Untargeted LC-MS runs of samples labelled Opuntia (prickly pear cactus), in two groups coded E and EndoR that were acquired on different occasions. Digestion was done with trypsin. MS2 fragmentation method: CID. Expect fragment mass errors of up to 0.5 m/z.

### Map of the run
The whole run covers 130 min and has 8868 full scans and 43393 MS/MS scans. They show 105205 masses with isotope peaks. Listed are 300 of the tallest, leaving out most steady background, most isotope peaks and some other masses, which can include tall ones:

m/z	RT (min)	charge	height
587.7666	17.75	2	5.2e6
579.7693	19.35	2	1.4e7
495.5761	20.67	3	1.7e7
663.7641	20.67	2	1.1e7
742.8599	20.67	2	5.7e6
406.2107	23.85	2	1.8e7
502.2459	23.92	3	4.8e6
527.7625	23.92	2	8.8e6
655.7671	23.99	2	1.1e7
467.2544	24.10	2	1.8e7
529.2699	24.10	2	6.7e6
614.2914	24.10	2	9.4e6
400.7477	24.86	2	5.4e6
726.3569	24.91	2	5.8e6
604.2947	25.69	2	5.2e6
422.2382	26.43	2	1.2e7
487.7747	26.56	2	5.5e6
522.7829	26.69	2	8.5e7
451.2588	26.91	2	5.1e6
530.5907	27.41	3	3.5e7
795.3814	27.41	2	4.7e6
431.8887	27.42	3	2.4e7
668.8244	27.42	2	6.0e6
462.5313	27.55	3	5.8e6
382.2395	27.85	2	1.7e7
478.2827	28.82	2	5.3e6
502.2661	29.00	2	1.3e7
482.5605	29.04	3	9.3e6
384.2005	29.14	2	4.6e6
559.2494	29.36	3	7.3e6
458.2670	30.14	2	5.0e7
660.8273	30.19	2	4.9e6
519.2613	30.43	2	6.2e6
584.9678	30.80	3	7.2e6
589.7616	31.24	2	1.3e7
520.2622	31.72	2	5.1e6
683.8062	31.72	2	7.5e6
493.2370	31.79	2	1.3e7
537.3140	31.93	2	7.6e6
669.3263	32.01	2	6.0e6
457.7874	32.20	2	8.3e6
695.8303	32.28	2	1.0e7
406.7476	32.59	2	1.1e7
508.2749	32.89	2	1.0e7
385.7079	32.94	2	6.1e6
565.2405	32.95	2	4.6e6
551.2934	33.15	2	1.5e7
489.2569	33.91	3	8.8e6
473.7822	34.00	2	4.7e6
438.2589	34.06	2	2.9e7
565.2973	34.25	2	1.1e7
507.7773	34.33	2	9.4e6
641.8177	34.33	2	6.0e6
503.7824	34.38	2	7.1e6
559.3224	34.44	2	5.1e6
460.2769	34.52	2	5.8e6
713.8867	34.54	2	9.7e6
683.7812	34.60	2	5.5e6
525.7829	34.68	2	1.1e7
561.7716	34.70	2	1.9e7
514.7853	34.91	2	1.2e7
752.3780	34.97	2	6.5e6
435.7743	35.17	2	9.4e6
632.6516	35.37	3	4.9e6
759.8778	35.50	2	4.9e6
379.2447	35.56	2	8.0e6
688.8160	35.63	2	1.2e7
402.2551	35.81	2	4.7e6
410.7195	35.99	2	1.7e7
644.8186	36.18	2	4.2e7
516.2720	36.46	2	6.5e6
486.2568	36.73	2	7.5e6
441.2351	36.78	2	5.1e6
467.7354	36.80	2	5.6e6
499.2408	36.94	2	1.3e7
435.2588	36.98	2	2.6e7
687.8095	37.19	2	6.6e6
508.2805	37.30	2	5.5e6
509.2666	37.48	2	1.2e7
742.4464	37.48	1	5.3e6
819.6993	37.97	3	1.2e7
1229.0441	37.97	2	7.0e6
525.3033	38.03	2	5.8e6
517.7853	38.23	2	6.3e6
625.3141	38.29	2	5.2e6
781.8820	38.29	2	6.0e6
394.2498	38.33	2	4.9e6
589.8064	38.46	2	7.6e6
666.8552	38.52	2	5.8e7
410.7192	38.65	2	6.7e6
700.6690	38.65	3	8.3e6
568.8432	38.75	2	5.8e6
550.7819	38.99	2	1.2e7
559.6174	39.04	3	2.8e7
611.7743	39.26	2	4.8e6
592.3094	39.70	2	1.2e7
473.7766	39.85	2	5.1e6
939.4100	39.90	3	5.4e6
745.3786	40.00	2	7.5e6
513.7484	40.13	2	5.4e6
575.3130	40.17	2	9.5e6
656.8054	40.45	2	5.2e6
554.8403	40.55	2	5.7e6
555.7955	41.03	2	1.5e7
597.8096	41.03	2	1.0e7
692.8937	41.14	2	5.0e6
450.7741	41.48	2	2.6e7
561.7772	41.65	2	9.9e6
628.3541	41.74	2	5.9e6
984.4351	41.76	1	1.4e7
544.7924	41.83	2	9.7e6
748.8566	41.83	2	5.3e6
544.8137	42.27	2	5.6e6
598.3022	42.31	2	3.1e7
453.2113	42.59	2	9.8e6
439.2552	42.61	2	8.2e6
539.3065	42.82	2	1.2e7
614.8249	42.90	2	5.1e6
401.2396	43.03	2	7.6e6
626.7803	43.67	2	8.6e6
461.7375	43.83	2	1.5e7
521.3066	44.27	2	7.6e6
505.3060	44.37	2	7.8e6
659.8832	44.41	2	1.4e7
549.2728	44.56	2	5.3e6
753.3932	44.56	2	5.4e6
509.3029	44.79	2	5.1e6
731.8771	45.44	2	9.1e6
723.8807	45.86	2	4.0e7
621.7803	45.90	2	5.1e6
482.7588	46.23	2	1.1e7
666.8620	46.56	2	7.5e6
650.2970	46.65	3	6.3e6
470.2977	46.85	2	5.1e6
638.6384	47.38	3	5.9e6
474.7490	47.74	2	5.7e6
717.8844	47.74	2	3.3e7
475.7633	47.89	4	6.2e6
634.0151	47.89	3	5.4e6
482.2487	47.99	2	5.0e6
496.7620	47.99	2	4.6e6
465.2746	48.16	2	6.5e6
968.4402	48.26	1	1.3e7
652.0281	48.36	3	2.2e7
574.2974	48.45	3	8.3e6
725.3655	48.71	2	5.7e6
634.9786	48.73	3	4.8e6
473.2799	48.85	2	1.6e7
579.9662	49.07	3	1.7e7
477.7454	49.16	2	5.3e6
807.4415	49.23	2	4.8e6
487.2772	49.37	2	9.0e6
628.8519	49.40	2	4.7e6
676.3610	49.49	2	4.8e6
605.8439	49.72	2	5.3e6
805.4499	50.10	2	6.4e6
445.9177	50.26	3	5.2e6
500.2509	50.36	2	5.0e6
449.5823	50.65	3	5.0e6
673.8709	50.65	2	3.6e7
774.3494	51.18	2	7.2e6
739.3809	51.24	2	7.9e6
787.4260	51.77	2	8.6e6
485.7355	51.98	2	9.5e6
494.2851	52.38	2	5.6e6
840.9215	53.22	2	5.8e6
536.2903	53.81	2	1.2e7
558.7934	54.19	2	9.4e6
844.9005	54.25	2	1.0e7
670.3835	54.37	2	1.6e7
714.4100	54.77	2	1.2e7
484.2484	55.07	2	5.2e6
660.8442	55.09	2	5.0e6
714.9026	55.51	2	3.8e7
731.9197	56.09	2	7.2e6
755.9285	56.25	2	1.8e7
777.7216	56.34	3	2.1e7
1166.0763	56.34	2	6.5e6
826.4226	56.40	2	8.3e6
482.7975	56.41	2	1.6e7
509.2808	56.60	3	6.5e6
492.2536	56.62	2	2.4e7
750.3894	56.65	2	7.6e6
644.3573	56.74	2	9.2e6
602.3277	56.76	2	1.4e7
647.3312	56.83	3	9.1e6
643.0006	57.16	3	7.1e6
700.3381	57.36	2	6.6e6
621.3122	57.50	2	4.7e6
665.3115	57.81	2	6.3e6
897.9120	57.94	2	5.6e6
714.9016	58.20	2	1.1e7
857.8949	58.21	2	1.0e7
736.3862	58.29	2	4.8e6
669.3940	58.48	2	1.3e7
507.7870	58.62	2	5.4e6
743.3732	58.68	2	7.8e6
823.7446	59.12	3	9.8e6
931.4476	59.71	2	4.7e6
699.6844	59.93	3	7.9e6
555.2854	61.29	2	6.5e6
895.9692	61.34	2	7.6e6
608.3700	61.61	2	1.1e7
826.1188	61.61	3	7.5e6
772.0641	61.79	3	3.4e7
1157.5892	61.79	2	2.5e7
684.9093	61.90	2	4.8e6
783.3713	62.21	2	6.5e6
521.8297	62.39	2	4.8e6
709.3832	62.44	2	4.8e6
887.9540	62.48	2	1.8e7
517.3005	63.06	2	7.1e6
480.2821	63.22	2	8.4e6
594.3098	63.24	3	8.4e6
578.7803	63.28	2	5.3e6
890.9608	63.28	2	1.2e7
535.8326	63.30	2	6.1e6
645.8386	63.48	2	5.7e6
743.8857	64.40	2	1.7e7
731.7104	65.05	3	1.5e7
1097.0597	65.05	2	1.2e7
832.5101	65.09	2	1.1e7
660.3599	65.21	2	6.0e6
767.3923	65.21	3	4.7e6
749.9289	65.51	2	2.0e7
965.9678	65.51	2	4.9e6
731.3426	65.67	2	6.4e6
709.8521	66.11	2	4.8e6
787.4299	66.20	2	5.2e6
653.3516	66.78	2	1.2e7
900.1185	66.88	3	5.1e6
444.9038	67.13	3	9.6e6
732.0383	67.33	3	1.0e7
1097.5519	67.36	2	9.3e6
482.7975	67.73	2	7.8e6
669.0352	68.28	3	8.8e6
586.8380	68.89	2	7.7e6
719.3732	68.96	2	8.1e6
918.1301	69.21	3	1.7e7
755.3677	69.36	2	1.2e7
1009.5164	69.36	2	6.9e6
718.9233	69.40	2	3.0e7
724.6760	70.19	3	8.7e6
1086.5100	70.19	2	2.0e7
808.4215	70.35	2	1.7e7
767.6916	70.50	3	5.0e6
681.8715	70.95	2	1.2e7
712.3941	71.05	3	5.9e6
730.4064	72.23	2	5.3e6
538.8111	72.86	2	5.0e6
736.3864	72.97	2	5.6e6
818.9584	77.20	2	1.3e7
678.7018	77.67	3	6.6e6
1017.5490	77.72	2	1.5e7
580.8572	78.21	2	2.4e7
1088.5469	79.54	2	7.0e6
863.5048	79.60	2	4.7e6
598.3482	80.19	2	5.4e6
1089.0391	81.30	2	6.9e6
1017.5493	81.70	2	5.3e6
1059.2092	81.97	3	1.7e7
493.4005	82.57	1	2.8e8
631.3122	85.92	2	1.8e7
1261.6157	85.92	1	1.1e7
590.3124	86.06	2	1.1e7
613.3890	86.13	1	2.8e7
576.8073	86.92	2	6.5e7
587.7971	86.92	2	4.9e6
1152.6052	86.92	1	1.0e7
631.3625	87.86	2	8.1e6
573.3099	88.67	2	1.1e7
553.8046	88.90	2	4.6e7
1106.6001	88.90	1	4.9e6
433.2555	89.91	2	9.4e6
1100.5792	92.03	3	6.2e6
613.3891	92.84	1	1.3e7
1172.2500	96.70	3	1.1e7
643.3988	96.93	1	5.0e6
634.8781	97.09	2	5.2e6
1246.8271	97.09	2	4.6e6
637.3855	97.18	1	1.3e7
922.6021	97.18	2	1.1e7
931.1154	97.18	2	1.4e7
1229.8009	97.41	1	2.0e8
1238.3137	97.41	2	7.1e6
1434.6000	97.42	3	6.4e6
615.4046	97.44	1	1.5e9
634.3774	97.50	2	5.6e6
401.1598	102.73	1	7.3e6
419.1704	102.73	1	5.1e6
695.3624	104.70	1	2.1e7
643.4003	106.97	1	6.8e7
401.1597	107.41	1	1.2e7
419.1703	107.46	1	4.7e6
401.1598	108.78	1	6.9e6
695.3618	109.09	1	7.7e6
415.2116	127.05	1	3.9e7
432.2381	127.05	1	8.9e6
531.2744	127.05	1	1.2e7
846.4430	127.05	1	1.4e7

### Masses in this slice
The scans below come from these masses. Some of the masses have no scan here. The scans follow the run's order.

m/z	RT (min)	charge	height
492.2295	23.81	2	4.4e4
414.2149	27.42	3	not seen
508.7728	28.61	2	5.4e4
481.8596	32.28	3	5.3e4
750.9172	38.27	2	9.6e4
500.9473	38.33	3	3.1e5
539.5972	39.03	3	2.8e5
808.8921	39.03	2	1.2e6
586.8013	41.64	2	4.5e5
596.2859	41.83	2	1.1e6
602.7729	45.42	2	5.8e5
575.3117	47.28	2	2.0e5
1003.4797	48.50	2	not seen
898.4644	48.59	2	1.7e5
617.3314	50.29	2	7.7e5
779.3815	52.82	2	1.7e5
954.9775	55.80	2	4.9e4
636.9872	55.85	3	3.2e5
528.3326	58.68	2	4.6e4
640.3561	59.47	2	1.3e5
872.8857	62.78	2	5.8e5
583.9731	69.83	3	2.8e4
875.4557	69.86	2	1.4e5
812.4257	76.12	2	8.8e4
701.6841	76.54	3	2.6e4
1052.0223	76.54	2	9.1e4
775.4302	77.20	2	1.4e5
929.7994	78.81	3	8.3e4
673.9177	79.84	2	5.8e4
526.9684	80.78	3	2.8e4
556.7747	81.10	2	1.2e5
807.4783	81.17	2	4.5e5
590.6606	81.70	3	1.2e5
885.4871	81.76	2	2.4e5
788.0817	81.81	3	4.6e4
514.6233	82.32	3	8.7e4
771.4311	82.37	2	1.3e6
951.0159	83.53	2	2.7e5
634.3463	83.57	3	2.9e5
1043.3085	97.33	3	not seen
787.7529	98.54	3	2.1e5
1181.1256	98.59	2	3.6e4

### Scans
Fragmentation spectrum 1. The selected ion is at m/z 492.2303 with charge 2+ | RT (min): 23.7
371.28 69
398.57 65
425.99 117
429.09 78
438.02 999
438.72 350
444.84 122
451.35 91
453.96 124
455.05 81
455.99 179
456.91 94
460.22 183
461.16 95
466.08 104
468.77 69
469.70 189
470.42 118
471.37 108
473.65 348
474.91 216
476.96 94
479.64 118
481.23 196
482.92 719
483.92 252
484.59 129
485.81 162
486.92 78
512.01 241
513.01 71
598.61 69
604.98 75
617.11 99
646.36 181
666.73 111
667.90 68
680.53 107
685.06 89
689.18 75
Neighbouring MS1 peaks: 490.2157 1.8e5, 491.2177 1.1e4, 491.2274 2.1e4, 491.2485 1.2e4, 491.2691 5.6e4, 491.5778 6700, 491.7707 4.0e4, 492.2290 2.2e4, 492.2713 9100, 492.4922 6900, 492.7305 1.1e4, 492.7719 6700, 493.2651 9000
Marked peaks: none made
Leading candidate: unassigned

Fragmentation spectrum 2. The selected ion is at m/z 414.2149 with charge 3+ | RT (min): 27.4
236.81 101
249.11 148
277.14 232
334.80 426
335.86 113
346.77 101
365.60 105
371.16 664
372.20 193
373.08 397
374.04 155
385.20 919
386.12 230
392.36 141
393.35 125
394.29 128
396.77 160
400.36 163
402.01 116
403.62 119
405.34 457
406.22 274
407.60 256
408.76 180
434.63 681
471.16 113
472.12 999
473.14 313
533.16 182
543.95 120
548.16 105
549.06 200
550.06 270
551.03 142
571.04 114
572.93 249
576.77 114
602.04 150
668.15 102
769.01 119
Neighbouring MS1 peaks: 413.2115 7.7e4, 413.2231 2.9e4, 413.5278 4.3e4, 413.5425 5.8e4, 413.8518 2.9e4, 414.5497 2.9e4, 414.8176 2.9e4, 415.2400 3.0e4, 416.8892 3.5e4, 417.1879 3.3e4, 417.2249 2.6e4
Marked peaks: none made
Leading candidate: not identified

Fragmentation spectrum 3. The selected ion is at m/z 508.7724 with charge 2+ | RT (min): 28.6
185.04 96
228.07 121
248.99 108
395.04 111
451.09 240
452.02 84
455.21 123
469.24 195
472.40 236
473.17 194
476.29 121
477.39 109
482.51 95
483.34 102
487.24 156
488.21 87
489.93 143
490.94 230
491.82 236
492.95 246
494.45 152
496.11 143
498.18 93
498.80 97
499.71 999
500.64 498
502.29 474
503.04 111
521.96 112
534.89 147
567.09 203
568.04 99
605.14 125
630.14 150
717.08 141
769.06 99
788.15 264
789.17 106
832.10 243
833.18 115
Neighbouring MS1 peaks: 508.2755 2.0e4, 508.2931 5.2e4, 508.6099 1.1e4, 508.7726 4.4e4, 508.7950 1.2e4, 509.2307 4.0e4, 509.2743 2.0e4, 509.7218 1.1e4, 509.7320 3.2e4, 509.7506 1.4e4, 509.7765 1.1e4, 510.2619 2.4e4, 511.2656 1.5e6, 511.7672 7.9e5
Marked peaks: 502.29 y4; 717.08 y7; 832.10 y8; 185.04 b2; 630.14 y6 or b7; 499.71 precursor-H2O^2; 833.18 y8 iso1
Leading candidate: IADSGADIVR
Conf.: very strong, 99%

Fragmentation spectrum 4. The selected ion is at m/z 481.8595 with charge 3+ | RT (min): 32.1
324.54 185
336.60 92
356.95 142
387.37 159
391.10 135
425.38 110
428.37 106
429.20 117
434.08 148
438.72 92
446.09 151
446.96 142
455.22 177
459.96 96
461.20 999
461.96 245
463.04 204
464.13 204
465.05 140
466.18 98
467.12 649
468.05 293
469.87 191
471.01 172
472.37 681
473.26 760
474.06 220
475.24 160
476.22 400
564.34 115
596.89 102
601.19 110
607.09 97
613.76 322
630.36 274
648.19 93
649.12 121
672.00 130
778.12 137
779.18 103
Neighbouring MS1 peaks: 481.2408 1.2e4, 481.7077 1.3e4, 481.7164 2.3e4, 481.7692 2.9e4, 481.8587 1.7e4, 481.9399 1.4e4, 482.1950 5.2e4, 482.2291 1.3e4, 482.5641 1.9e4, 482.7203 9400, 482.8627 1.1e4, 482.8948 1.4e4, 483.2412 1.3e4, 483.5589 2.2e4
Marked peaks: none made
Leading candidate: no peptide assigned

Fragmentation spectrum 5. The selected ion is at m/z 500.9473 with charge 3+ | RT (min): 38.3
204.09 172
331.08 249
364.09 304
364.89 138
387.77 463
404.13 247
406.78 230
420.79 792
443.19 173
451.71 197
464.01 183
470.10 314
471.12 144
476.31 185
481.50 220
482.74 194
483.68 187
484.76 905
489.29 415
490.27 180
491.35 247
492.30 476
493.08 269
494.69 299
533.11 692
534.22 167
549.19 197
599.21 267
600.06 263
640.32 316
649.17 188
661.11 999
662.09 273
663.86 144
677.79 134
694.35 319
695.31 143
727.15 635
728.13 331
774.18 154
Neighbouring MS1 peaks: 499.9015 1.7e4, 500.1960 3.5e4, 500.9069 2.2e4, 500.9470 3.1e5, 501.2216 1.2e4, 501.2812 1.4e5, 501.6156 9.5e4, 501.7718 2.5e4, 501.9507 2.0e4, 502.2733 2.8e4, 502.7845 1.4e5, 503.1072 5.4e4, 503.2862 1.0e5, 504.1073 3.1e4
Marked peaks: 204.09 y2; 404.13 y4; 533.11 y5; 661.11 y6; 331.08 y6^2; 774.18 y7; 387.77 y7^2; 451.71 y8^2; 470.10 b4; 599.21 b5; 727.15 b6; 364.09 b6^2; 420.79 b7^2; 484.76 b8^2; 549.19 b9^2; 649.17 b11^2; 640.32 b11-H2O^2; 677.79 b12^2 or y12-H2O^2; 534.22 y5 iso1; 662.09 y6 iso1; 728.13 b6 iso1
Leading candidate: KVEIEQLQETVGK
Conf.: very strong, 99%

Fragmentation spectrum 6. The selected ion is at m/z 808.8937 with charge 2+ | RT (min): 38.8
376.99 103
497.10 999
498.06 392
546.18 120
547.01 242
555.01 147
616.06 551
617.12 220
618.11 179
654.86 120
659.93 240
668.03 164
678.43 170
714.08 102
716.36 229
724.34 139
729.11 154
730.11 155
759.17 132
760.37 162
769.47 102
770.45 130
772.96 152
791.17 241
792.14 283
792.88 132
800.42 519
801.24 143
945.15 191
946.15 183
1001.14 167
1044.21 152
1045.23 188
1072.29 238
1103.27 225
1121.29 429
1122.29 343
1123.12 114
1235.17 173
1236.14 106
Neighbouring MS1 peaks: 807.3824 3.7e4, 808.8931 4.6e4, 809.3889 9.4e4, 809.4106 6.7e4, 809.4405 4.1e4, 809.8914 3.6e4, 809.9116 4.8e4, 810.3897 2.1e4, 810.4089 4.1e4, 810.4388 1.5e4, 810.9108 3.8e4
Marked peaks: 616.06 y5; 729.11 y6; 945.15 y8; 1044.21 y9; 759.17 b7; 1001.14 b9; 555.01 b5-H2O; 654.86 b6-NH3; 617.12 y5 iso1
Leading candidate: EETNVVSELPESQR
Conf.: weak, 45%

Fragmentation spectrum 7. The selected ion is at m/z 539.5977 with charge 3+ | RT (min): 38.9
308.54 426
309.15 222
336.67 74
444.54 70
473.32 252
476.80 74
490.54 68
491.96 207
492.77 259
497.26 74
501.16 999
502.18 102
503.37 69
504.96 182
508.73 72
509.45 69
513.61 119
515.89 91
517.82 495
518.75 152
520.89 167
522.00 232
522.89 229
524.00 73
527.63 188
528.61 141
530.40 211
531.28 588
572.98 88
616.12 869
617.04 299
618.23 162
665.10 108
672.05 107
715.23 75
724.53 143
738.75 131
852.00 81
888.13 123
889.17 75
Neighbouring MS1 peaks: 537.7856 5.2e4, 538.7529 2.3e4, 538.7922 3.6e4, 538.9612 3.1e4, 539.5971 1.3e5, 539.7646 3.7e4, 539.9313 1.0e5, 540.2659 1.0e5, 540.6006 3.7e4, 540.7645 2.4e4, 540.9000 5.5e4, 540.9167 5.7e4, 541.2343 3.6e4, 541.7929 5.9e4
Marked peaks: 616.12 y5; 308.54 y5^2; 473.32 y8^2; 572.98 b5; 672.05 b6; 888.13 b8; 444.54 b8^2; 501.16 b9^2; 617.04 y5 iso1; 889.17 b8 iso1
Leading candidate: EETNVVSELPESQR
Conf.: moderate, 65%

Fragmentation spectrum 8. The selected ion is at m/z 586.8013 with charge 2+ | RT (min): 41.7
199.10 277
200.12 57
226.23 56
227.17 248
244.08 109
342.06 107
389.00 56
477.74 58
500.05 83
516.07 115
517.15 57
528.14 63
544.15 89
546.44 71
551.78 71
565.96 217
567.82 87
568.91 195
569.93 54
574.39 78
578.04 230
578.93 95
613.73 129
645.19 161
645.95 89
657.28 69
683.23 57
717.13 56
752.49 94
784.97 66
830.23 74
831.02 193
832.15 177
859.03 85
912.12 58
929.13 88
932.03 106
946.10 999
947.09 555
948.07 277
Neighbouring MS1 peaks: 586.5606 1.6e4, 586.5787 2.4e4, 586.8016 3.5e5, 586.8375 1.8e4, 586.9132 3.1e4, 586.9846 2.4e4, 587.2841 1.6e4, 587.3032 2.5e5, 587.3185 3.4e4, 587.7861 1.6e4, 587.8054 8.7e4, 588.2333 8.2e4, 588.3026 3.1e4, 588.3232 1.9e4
Marked peaks: 244.08 y2; 516.07 y5; 645.19 y6; 831.02 y7; 946.10 y8; 227.17 b2; 342.06 b3; 528.14 b4; 657.28 b5; 929.13 b8; 912.12 b8-NH3; 199.10 a2; 500.05 a4; 830.23 a7; 947.09 y8 iso1
Leading candidate: IIDWENSAPK
Conf.: moderate, 70%
Runners-up: ILDWENSAPK (very weak, 30%)
These differ only by I and L, which have the same mass.

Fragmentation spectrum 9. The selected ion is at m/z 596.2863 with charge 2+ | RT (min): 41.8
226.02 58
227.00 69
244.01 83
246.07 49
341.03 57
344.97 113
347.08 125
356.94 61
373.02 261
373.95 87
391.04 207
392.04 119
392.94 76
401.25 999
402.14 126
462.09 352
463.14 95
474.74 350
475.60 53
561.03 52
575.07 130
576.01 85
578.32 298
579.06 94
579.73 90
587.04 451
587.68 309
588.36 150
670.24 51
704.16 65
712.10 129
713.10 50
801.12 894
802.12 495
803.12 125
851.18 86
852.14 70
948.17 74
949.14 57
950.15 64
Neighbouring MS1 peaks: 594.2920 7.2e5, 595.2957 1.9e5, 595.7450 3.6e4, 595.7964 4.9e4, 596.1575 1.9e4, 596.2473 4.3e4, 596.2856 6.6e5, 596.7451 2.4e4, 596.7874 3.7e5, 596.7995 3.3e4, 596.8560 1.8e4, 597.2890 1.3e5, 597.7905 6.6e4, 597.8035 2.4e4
Marked peaks: 246.07 y2; 347.08 y3; 462.09 y4; 575.07 y5; 704.16 y6; 801.12 y7; 401.25 y7^2; 474.74 y8^2; 244.01 b2; 391.04 b3; 226.02 b2-H2O; 227.00 b2-NH3; 373.02 b3-H2O; 587.04 precursor-H2O^2; 463.14 y4 iso1; 802.12 y7 iso1
Leading candidate: ENFPELDTAR
Conf.: very strong, 99%

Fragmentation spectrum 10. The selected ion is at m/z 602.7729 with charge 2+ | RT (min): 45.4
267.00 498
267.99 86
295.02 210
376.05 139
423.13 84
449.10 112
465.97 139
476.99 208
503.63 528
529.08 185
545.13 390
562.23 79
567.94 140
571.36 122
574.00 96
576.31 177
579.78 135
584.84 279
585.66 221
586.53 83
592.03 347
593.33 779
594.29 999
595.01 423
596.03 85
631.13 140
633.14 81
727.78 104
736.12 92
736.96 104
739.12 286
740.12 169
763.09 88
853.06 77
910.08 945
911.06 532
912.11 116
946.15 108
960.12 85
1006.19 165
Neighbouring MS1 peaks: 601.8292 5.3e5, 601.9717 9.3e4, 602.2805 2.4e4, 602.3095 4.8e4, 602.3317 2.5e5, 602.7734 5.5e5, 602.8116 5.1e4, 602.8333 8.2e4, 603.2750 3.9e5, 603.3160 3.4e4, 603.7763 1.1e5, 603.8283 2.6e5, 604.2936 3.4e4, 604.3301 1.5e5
Marked peaks: 376.05 y3; 476.99 y4; 592.03 y5; 739.12 y6; 853.06 y7; 910.08 y8; 529.08 y9^2; 295.02 b2; 465.97 b4; 449.10 b4-NH3; 595.01 b5-H2O; 267.00 a2; 593.33 precursor-H2O^2; 740.12 y6 iso1; 911.06 y8 iso1
Leading candidate: FFGNFDTSNR
Conf.: very strong, 99%

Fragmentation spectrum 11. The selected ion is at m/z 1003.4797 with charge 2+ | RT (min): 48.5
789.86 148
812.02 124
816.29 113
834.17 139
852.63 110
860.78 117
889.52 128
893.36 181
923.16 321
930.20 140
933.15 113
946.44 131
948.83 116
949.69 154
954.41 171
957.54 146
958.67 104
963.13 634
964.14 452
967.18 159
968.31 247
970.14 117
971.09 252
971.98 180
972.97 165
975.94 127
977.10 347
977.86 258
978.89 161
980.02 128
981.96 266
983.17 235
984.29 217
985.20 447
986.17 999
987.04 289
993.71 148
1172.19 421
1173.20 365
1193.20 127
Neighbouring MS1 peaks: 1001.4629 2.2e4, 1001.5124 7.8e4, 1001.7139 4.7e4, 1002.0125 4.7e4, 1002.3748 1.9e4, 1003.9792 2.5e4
Marked peaks: 834.17 b8; 816.29 b8-H2O
Leading candidate: ALIDSC(+57.02)SSPGDLSSEQAIR
Conf.: weak, 60%
Runners-up: DIFSGNAEVDPGETDKRR (very weak, 5%)
The evidence is split between these peptides.

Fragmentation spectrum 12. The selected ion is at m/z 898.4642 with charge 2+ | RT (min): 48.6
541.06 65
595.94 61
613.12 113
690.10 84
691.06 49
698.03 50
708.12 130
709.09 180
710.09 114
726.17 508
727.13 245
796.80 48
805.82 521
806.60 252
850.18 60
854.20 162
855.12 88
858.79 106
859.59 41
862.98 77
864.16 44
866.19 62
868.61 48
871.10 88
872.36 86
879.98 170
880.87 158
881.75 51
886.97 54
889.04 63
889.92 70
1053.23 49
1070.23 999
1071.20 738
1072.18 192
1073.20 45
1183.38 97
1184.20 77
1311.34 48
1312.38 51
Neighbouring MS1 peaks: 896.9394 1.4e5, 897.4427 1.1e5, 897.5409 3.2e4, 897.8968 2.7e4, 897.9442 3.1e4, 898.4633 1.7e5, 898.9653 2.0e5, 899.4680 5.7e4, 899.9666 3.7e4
Marked peaks: 1070.23 y9; 1183.38 y10; 1311.34 y12; 805.82 y15^2; 862.98 y16^2; 613.12 b7; 726.17 b8; 1053.23 y9-NH3; 595.94 b7-NH3; 708.12 b8-H2O; 709.09 b8-NH3; 727.13 b8 iso1; 1071.20 y9 iso1; 1184.20 y10 iso1
Leading candidate: ANPTTGAIPQNELN(+0.98)NLK
Conf.: very weak, 25%
Runners-up: ANPTTGAIPQNELNN(+0.98)LK (very weak, 25%); ANPTTGAIPQN(+0.98)ELNNLK (very weak, 25%); ANPTTGAIPQ(+0.98)NELNNLK (very weak, 5%)
Same sequence; the site is what is uncertain.

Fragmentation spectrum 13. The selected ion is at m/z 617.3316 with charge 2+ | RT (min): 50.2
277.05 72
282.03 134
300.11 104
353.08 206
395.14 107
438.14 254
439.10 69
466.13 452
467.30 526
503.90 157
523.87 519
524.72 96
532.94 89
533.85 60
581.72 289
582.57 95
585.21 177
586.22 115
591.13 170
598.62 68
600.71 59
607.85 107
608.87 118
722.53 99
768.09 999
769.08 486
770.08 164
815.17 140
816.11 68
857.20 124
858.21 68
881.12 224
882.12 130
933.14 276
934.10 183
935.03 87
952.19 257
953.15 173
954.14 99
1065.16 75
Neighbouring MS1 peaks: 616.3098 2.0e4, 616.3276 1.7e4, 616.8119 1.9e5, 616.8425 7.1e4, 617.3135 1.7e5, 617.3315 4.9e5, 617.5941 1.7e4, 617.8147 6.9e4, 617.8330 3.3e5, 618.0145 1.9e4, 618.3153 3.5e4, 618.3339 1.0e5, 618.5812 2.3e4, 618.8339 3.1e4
Marked peaks: 395.14 y3; 523.87 y4; 768.09 y6; 881.12 y7; 952.19 y8; 1065.16 y9; 581.72 y10^2; 282.03 b3; 353.08 b4; 466.13 b5; 277.05 y2-NH3; 438.14 a5; 524.72 y4 iso1; 769.08 y6 iso1; 882.12 y7 iso1; 953.15 y8 iso1
Leading candidate: APIALPM(+15.99)ETFK
Conf.: very strong, 99%

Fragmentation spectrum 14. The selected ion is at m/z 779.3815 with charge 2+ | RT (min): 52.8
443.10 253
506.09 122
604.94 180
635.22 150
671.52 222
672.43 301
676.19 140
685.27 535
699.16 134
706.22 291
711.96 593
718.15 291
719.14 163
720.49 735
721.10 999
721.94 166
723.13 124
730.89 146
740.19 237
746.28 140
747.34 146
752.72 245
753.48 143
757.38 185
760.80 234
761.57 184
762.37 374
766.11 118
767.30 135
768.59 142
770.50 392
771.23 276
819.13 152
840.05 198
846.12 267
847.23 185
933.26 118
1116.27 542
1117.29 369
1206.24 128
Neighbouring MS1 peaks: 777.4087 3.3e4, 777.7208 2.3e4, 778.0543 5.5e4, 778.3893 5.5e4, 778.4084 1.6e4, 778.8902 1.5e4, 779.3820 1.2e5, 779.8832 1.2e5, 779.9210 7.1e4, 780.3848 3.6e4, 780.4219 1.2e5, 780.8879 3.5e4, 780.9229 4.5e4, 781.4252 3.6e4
Marked peaks: 711.96 y7; 840.05 y8; 604.94 b5; 718.15 b6; 846.12 b7; 933.26 b8; 1206.24 b11; 685.27 b12^2; 720.49 b13^2; 770.50 precursor-H2O^2; 719.14 b6 iso1; 847.23 b7 iso1
Leading candidate: RVDSFIQSSGEYAV
Conf.: very strong, 99%

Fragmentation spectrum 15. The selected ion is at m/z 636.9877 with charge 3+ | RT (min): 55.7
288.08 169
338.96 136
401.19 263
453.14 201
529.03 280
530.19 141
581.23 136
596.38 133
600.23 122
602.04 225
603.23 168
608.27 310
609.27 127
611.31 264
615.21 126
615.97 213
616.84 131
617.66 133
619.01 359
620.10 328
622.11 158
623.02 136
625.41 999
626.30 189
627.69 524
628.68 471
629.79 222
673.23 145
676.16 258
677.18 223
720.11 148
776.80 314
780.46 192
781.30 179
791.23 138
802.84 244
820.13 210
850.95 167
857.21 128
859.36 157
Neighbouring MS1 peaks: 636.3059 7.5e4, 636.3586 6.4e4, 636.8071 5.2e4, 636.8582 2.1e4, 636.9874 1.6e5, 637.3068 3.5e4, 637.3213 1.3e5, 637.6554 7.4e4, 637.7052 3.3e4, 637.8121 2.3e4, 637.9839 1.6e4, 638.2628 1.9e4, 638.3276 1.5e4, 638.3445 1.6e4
Marked peaks: 288.08 y2; 401.19 y3; 529.03 y4; 676.16 y5; 791.23 y6; 720.11 y11^2; 776.80 y12^2; 581.23 b5-H2O; 608.27 b10-H2O^2; 338.96 b3-H2O or y5^2; 453.14 y7^2 or b4-H2O
Leading candidate: ENINKFEENDFQILR
Conf.: very strong, 99%

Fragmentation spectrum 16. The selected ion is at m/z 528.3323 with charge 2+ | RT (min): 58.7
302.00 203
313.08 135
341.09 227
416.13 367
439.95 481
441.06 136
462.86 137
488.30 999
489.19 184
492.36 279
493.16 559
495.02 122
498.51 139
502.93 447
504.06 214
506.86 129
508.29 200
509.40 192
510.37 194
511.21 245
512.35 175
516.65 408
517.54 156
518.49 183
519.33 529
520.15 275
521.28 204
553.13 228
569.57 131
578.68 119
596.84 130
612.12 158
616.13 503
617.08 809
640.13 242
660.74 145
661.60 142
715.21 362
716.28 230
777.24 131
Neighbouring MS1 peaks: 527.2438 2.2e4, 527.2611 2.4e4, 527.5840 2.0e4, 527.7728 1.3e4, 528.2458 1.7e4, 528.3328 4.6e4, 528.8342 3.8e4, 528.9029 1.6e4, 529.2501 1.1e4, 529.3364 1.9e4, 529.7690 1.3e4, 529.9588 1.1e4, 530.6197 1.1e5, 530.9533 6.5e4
Marked peaks: 416.13 y4; 502.93 y5; 616.13 y6; 715.21 y7; 341.09 b4; 439.95 b5; 553.13 b6; 640.13 b7; 313.08 a4; 519.33 precursor-H2O^2; 441.06 b5 iso1
Leading candidate: GLGLVLSGAIR
Conf.: weak, 40%
Runners-up: GLGLVISGAIR (very weak, 10%)
These differ only by I and L, which have the same mass.

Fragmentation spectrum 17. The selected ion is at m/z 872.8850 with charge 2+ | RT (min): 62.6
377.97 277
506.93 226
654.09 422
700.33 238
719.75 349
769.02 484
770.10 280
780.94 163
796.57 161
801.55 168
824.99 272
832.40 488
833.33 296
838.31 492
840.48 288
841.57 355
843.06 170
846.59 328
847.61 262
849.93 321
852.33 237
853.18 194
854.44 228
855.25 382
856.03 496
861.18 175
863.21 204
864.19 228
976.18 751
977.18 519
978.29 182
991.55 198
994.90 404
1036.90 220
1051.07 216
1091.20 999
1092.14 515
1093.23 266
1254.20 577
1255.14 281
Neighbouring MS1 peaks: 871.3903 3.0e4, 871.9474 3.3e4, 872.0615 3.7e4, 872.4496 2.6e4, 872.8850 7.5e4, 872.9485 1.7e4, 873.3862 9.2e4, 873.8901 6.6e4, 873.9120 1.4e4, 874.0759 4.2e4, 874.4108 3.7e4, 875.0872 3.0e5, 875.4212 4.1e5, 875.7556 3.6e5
Marked peaks: 976.18 y8; 1091.20 y9; 1254.20 y10; 377.97 b3; 654.09 b5; 769.02 b6; 861.18 y7-H2O; 770.10 b6 iso1; 977.18 y8 iso1; 1092.14 y9 iso1; 1255.14 y10 iso1
Leading candidate: FDDLYDPM(+15.99)EDLDIK
Conf.: strong, 90%

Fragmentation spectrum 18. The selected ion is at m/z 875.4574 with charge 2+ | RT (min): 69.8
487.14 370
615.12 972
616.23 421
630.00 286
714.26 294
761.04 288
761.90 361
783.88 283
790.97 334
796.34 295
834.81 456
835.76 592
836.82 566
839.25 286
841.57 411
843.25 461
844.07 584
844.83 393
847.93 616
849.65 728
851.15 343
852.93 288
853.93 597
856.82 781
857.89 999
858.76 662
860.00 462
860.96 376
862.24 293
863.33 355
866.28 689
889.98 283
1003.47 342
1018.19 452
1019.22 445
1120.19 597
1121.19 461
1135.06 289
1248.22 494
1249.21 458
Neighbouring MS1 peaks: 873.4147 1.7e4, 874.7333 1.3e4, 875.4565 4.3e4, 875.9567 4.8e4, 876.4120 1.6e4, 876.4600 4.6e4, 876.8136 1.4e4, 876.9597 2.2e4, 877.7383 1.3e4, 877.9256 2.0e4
Marked peaks: 487.14 y4; 615.12 y6; 714.26 y7; 1120.19 y11; 1248.22 y13; 630.00 b7; 1135.06 b12; 843.25 y8-H2O; 783.88 b9-H2O or y16^2; 866.28 precursor-H2O^2; 616.23 y6 iso1; 1121.19 y11 iso1; 1249.21 y13 iso1
Leading candidate: AIDTTGAGDSFVGALLNK
Conf.: strong, 90%

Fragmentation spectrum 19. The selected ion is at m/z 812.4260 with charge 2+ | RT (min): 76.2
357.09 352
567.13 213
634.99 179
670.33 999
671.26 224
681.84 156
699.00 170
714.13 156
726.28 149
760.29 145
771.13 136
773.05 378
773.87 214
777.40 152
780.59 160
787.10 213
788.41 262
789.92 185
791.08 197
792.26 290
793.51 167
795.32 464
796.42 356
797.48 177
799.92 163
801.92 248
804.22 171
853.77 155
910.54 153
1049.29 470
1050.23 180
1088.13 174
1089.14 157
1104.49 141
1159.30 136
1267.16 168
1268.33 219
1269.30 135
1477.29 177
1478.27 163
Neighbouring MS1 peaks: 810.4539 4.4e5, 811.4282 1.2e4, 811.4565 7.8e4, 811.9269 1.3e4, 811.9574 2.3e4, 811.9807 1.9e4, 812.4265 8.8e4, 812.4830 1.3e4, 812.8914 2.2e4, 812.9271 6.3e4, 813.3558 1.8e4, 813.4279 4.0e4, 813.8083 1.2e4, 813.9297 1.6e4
Marked peaks: 357.09 y3; 567.13 y5; 1088.13 y9; 1159.30 y10; 699.00 b6; 1267.16 b11; 1477.29 b13; 1478.27 b13 iso1
Leading candidate: GFLFAYENDPLPLK
Conf.: very strong, 98%

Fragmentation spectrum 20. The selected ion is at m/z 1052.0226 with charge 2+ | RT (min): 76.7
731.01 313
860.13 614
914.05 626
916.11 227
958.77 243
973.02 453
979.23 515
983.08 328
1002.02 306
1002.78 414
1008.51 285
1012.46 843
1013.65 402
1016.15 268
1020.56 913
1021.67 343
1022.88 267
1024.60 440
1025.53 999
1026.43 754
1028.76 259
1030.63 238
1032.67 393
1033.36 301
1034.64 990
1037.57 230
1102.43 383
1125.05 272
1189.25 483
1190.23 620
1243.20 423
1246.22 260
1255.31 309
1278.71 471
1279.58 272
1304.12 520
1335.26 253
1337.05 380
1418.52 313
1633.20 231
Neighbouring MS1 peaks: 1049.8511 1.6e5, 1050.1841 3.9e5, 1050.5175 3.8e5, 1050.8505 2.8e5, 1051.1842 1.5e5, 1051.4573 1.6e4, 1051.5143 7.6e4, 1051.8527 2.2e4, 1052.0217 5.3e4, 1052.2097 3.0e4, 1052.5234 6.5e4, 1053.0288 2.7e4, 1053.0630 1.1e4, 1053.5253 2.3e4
Marked peaks: 731.01 y7; 860.13 y8; 973.02 y9; 1102.43 y10; 1189.25 y11; 914.05 b9; 1243.20 b12
Leading candidate: GGLEIDTDISEIEAEDGLVK
Conf.: strong, 90%

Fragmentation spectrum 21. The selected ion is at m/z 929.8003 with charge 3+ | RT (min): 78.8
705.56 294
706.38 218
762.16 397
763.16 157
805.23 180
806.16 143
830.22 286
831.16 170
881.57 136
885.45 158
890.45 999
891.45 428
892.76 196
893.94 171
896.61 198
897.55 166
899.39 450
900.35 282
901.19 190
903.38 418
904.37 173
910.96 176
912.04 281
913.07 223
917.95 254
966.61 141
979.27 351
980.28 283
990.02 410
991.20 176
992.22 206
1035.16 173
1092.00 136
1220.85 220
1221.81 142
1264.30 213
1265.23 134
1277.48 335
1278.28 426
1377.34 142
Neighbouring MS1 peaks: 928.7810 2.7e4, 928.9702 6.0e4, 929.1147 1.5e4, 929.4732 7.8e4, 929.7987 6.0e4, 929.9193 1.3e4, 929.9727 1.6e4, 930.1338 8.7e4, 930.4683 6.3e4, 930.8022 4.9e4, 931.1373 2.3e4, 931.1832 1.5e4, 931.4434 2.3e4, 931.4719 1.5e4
Marked peaks: 805.23 y7; 1264.30 y11; 1377.34 y12; 899.39 y16^2; 979.27 y17^2; 830.22 b8; 990.02 b9; 705.56 b13^2; 762.16 b14^2; 992.22 b18^2; 1220.85 b22^2; 1277.48 b23^2; 890.45 y16-H2O^2; 831.16 b8 iso1; 991.20 b9 iso1; 1265.23 y11 iso1
Leading candidate: VAGDNIM(+15.99)IC(+57.02)PPLIISENETDELISK
Conf.: weak, 60%

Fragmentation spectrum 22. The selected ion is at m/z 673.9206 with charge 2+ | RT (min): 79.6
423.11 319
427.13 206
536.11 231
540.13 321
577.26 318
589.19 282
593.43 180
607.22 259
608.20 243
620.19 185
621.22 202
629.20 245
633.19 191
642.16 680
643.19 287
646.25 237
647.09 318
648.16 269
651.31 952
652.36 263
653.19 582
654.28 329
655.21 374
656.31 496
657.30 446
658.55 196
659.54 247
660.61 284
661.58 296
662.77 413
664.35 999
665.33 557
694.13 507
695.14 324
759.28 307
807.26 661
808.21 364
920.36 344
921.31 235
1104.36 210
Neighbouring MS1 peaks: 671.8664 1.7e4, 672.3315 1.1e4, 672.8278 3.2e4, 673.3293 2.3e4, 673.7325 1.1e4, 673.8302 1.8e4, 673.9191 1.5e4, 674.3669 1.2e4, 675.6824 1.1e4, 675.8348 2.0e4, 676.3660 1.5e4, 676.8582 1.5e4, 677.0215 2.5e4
Marked peaks: 423.11 y3; 536.11 y4; 607.22 y5; 694.13 y6; 807.26 y7; 920.36 y8; 1104.36 y10; 427.13 b4; 540.13 b5; 653.19 b6; 589.19 y5-H2O; 654.28 b6 iso1; 808.21 y7 iso1; 921.31 y8 iso1
Leading candidate: LEALILSAIYLK
Conf.: very strong, 99%

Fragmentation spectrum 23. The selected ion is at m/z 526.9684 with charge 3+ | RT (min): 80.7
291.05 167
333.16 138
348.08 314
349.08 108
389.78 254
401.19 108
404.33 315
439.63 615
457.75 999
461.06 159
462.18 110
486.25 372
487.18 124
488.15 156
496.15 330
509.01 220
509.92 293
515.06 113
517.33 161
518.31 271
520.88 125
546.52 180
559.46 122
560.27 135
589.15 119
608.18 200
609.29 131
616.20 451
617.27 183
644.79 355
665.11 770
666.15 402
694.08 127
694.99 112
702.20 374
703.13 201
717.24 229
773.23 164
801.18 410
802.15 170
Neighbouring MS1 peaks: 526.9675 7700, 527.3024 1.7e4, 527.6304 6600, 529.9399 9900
Marked peaks: 291.05 y3; 348.08 y4; 461.06 y5; 608.18 y6; 665.11 y7; 333.16 y7^2; 389.78 y8^2; 439.63 y9^2; 518.31 y11^2; 702.20 b7; 801.18 b8; 401.19 b8^2; 457.75 b9^2; 486.25 b10^2; 616.20 b12^2; 644.79 b13^2; 717.24 b15^2; 520.88 precursor-H2O^3; 666.15 y7 iso1; 703.13 b7 iso1; 802.15 b8 iso1
Leading candidate: YPLAVTGVLGFIGSGK
Conf.: very strong, 99%

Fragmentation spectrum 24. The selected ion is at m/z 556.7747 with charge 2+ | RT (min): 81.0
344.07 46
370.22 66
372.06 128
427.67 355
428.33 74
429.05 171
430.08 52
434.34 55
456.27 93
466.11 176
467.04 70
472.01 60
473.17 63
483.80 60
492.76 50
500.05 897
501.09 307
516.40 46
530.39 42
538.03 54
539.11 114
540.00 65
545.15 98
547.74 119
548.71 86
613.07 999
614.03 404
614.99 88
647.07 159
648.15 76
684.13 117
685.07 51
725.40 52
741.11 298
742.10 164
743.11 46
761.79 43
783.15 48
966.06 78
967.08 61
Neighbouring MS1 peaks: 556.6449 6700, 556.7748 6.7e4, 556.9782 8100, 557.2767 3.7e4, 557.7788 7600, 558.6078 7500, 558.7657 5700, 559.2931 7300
Marked peaks: 466.11 y4; 613.07 y5; 684.13 y6; 741.11 y7; 427.67 y8^2; 372.06 b3; 429.05 b4; 500.05 b5; 647.07 b6; 966.06 b9; 344.07 a3; 547.74 precursor-H2O^2; 430.08 b4 iso1; 467.04 y4 iso1; 501.09 b5 iso1; 614.03 y5 iso1; 648.15 b6 iso1; 685.07 y6 iso1; 742.10 y7 iso1; 967.08 b9 iso1
Leading candidate: (-17.03)-QFIGAFDGFK
Conf.: very strong, 99%

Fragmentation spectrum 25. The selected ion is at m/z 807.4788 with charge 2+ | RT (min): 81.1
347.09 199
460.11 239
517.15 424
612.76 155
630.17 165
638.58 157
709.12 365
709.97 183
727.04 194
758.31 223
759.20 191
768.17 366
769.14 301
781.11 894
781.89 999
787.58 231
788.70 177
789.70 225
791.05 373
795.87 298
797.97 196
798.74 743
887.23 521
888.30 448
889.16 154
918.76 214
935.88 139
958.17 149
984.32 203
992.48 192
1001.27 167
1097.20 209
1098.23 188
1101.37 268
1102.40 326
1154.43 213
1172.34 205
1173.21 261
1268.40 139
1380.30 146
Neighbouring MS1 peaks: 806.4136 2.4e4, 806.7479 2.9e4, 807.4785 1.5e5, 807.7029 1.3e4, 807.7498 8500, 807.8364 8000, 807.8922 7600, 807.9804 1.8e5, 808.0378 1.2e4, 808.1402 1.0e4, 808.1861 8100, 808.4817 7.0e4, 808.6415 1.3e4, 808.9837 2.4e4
Marked peaks: 347.09 y3; 460.11 y4; 517.15 y5; 630.17 y6; 758.31 y7; 887.23 y8; 1101.37 y10; 984.32 b10; 1154.43 b12; 798.74 precursor-H2O^2
Leading candidate: AGLSLATIEQLGLLSK
Conf.: very strong, 99%

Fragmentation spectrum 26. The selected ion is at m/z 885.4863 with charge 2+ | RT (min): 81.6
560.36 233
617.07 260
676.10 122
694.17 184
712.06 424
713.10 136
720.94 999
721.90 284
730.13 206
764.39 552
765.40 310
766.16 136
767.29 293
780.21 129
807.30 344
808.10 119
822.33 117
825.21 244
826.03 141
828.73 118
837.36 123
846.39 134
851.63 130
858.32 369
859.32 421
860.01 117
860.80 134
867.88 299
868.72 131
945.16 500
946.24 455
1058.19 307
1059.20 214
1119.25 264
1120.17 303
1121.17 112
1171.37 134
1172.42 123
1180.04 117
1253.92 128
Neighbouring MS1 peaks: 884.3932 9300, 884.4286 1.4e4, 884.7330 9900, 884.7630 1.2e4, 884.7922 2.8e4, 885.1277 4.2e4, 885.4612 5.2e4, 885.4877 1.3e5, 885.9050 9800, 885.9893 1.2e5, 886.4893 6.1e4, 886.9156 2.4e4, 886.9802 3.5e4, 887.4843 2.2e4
Marked peaks: 617.07 y6; 730.13 y7; 858.32 y8; 945.16 y9; 1058.19 y10; 1171.37 y11; 720.94 y14^2; 764.39 y15^2; 712.06 b7; 825.21 b8; 694.17 b7-H2O; 807.30 b8-H2O; 713.10 b7 iso1; 826.03 b8 iso1; 1059.20 y10 iso1; 1172.42 y11 iso1
Leading candidate: ELSPATLLSQLNEIGGK
Conf.: very strong, 99%

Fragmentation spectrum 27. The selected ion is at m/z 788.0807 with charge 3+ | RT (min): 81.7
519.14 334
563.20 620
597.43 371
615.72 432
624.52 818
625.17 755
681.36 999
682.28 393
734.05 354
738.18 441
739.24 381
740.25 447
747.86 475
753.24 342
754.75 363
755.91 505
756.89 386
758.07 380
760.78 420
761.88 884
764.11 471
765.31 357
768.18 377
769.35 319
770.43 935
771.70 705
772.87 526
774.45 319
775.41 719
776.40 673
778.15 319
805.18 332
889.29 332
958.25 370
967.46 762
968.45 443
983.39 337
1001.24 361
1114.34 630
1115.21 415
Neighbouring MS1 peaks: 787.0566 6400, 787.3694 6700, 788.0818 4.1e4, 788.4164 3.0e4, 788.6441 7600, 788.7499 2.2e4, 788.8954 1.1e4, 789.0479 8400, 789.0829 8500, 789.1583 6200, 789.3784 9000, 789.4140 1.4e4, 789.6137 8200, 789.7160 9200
Marked peaks: none made
Leading candidate: no confident match

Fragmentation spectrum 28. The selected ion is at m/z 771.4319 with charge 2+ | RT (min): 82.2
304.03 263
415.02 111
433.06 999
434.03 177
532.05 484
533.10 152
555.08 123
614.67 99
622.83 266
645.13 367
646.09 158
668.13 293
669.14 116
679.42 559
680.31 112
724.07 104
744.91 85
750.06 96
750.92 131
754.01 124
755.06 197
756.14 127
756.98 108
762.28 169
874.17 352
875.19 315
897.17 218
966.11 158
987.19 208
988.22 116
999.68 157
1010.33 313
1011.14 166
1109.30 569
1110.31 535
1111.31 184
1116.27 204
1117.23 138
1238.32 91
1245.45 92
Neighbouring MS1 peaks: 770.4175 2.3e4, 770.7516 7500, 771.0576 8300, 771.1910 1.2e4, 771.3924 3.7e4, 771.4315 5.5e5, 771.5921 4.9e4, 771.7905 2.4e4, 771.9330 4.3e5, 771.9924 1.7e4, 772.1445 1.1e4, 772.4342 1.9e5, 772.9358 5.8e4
Marked peaks: 304.03 y2; 433.06 y3; 532.05 y4; 645.13 y5; 874.17 y7; 987.19 y8; 1116.27 y9; 622.83 y10^2; 679.42 y11^2; 555.08 b5; 668.13 b6; 897.17 b8; 1010.33 b9; 1109.30 b10; 1238.32 b11; 415.02 y3-H2O; 762.28 precursor-H2O^2; 434.03 y3 iso1; 533.10 y4 iso1; 646.09 y5 iso1; 669.14 b6 iso1; 988.22 y8 iso1; 1011.14 b9 iso1; 1117.23 y9 iso1
Leading candidate: AILQEITQLVEER
Conf.: very strong, 99%

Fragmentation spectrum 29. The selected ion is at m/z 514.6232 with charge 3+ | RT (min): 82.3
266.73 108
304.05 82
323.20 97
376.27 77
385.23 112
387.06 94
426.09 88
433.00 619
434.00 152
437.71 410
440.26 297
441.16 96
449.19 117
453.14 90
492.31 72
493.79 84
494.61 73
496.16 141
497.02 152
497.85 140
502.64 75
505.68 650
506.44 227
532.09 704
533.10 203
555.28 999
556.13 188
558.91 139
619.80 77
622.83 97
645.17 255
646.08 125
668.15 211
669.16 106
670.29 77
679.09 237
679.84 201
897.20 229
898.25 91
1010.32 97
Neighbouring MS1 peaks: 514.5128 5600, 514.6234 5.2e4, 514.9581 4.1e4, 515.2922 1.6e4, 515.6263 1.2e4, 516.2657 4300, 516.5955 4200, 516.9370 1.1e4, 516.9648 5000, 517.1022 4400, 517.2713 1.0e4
Same neutral mass as scan 28, in a different charge state and at about the same time. Recurring here: scan 28's b8, b9, y2, y3, y4, y5, y10^2 and y11^2.
Marked peaks: 304.05 y2; 433.00 y3; 532.09 y4; 266.73 y4^2; 645.17 y5; 323.20 y5^2; 387.06 y6^2; 437.71 y7^2; 558.91 y9^2; 622.83 y10^2; 679.09 y11^2; 426.09 b4; 668.15 b6; 385.23 b7^2; 897.20 b8; 449.19 b8^2; 1010.32 b9; 505.68 b9^2; 619.80 b11^2; 376.27 b7-H2O^2; 440.26 b8-H2O^2; 555.28 b10^2 or b5; 434.00 y3 iso1; 533.10 y4 iso1; 646.08 y5 iso1; 669.16 b6 iso1; 898.25 b8 iso1
Leading candidate: AILQEITQLVEER
Conf.: very strong, 99%

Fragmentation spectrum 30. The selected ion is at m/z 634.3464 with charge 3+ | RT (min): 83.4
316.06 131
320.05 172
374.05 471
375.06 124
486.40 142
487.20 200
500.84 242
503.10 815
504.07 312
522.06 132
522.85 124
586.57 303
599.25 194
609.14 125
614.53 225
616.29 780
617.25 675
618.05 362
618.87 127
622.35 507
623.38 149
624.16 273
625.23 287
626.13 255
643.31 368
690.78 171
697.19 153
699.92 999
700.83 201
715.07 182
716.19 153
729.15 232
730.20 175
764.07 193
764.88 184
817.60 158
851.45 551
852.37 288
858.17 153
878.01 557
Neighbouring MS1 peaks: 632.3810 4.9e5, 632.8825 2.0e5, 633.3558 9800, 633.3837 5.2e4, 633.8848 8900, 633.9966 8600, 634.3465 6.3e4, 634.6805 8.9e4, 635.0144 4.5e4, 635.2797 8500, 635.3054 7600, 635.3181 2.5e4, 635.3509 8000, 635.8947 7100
Marked peaks: 374.05 y3; 503.10 y4; 616.29 y5; 729.15 y6; 858.17 y7; 851.45 y16^2; 715.07 b7; 486.40 b10^2; 522.06 b11^2; 586.57 b12^2; 643.31 b13^2; 699.92 b14^2; 764.07 b15^2; 878.01 b17^2; 697.19 b7-H2O; 690.78 b14-H2O^2; 500.84 y9^2 or b5; 375.06 y3 iso1; 504.07 y4 iso1
Leading candidate: AQSITTIGEAAELIENLK
Conf.: strong, 90%

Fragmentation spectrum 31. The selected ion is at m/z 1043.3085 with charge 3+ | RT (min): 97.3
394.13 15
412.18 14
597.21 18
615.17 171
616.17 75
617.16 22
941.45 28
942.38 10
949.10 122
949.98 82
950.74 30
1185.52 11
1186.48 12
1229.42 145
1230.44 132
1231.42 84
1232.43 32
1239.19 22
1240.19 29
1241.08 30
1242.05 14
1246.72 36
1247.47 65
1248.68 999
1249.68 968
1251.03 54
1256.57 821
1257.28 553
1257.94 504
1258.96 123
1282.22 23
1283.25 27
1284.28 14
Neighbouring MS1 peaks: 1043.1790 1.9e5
Marked peaks: none made
Leading candidate: no peptide assigned

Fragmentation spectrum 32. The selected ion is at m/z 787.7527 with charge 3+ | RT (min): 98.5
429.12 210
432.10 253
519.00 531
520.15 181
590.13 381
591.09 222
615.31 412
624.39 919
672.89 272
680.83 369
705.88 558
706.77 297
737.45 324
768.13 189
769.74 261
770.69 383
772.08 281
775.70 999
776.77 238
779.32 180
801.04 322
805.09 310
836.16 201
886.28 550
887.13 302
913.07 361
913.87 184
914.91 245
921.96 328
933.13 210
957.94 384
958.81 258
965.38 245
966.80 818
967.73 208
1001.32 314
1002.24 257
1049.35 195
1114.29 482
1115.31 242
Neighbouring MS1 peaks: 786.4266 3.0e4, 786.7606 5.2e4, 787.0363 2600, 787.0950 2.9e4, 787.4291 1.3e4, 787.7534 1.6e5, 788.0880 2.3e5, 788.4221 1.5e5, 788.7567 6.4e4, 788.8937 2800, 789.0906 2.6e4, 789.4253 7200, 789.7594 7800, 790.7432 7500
Marked peaks: 432.10 y4; 519.00 y5; 590.13 y6; 805.09 y8; 933.13 y9; 624.39 y12^2; 680.83 y13^2; 737.45 y14^2; 966.80 y18^2; 429.12 b4; 801.04 b7; 1001.32 b9; 1114.29 b10; 886.28 b16^2; 921.96 b17^2; 965.38 b18^2; 769.74 b14-H2O^2; 1049.35 b20-H2O^2; 520.15 y5 iso1; 1115.31 b10 iso1
Leading candidate: IDLSPFQSLINSLQNTASSVAR
Conf.: very strong, 99%

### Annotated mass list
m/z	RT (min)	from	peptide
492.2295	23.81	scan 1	unknown
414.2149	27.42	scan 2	unknown
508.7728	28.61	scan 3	IADSGADIVR
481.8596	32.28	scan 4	unknown
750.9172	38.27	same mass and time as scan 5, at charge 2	KVEIEQLQETVGK
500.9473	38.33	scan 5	KVEIEQLQETVGK
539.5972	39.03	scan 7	EETNVVSELPESQR (uncertain)
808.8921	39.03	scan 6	EETNVVSELPESQR (only a guess)
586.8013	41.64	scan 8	IIDWENSAPK (I or L uncertain)
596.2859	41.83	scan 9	ENFPELDTAR
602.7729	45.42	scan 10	FFGNFDTSNR
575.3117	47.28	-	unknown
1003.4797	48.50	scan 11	ALIDSC(+57.02)SSPGDLSSEQAIR (uncertain)
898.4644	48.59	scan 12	ANPTTGAIPQNELN(+0.98)NLK (only a guess)
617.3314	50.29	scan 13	APIALPM(+15.99)ETFK
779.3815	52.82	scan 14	RVDSFIQSSGEYAV
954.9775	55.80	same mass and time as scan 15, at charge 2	ENINKFEENDFQILR
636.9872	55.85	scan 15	ENINKFEENDFQILR
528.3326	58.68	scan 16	GLGLVLSGAIR (only a guess)
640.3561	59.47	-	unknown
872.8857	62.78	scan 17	FDDLYDPM(+15.99)EDLDIK
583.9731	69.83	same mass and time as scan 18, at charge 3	AIDTTGAGDSFVGALLNK
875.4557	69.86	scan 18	AIDTTGAGDSFVGALLNK
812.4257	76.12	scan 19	GFLFAYENDPLPLK
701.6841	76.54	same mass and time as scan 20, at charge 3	GGLEIDTDISEIEAEDGLVK
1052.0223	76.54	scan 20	GGLEIDTDISEIEAEDGLVK
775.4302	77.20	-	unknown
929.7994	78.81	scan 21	VAGDNIM(+15.99)IC(+57.02)PPLIISENETDELISK (uncertain)
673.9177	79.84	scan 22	LEALILSAIYLK
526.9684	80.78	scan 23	YPLAVTGVLGFIGSGK
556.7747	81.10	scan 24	(-17.03)-QFIGAFDGFK
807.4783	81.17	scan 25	AGLSLATIEQLGLLSK
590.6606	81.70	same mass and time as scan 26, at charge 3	ELSPATLLSQLNEIGGK
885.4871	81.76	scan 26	ELSPATLLSQLNEIGGK
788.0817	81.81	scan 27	unknown
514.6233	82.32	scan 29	AILQEITQLVEER
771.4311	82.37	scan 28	AILQEITQLVEER
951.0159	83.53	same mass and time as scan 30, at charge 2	AQSITTIGEAAELIENLK
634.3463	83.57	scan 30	AQSITTIGEAAELIENLK
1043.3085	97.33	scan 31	unknown
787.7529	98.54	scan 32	IDLSPFQSLINSLQNTASSVAR
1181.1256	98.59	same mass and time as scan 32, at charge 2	IDLSPFQSLINSLQNTASSVAR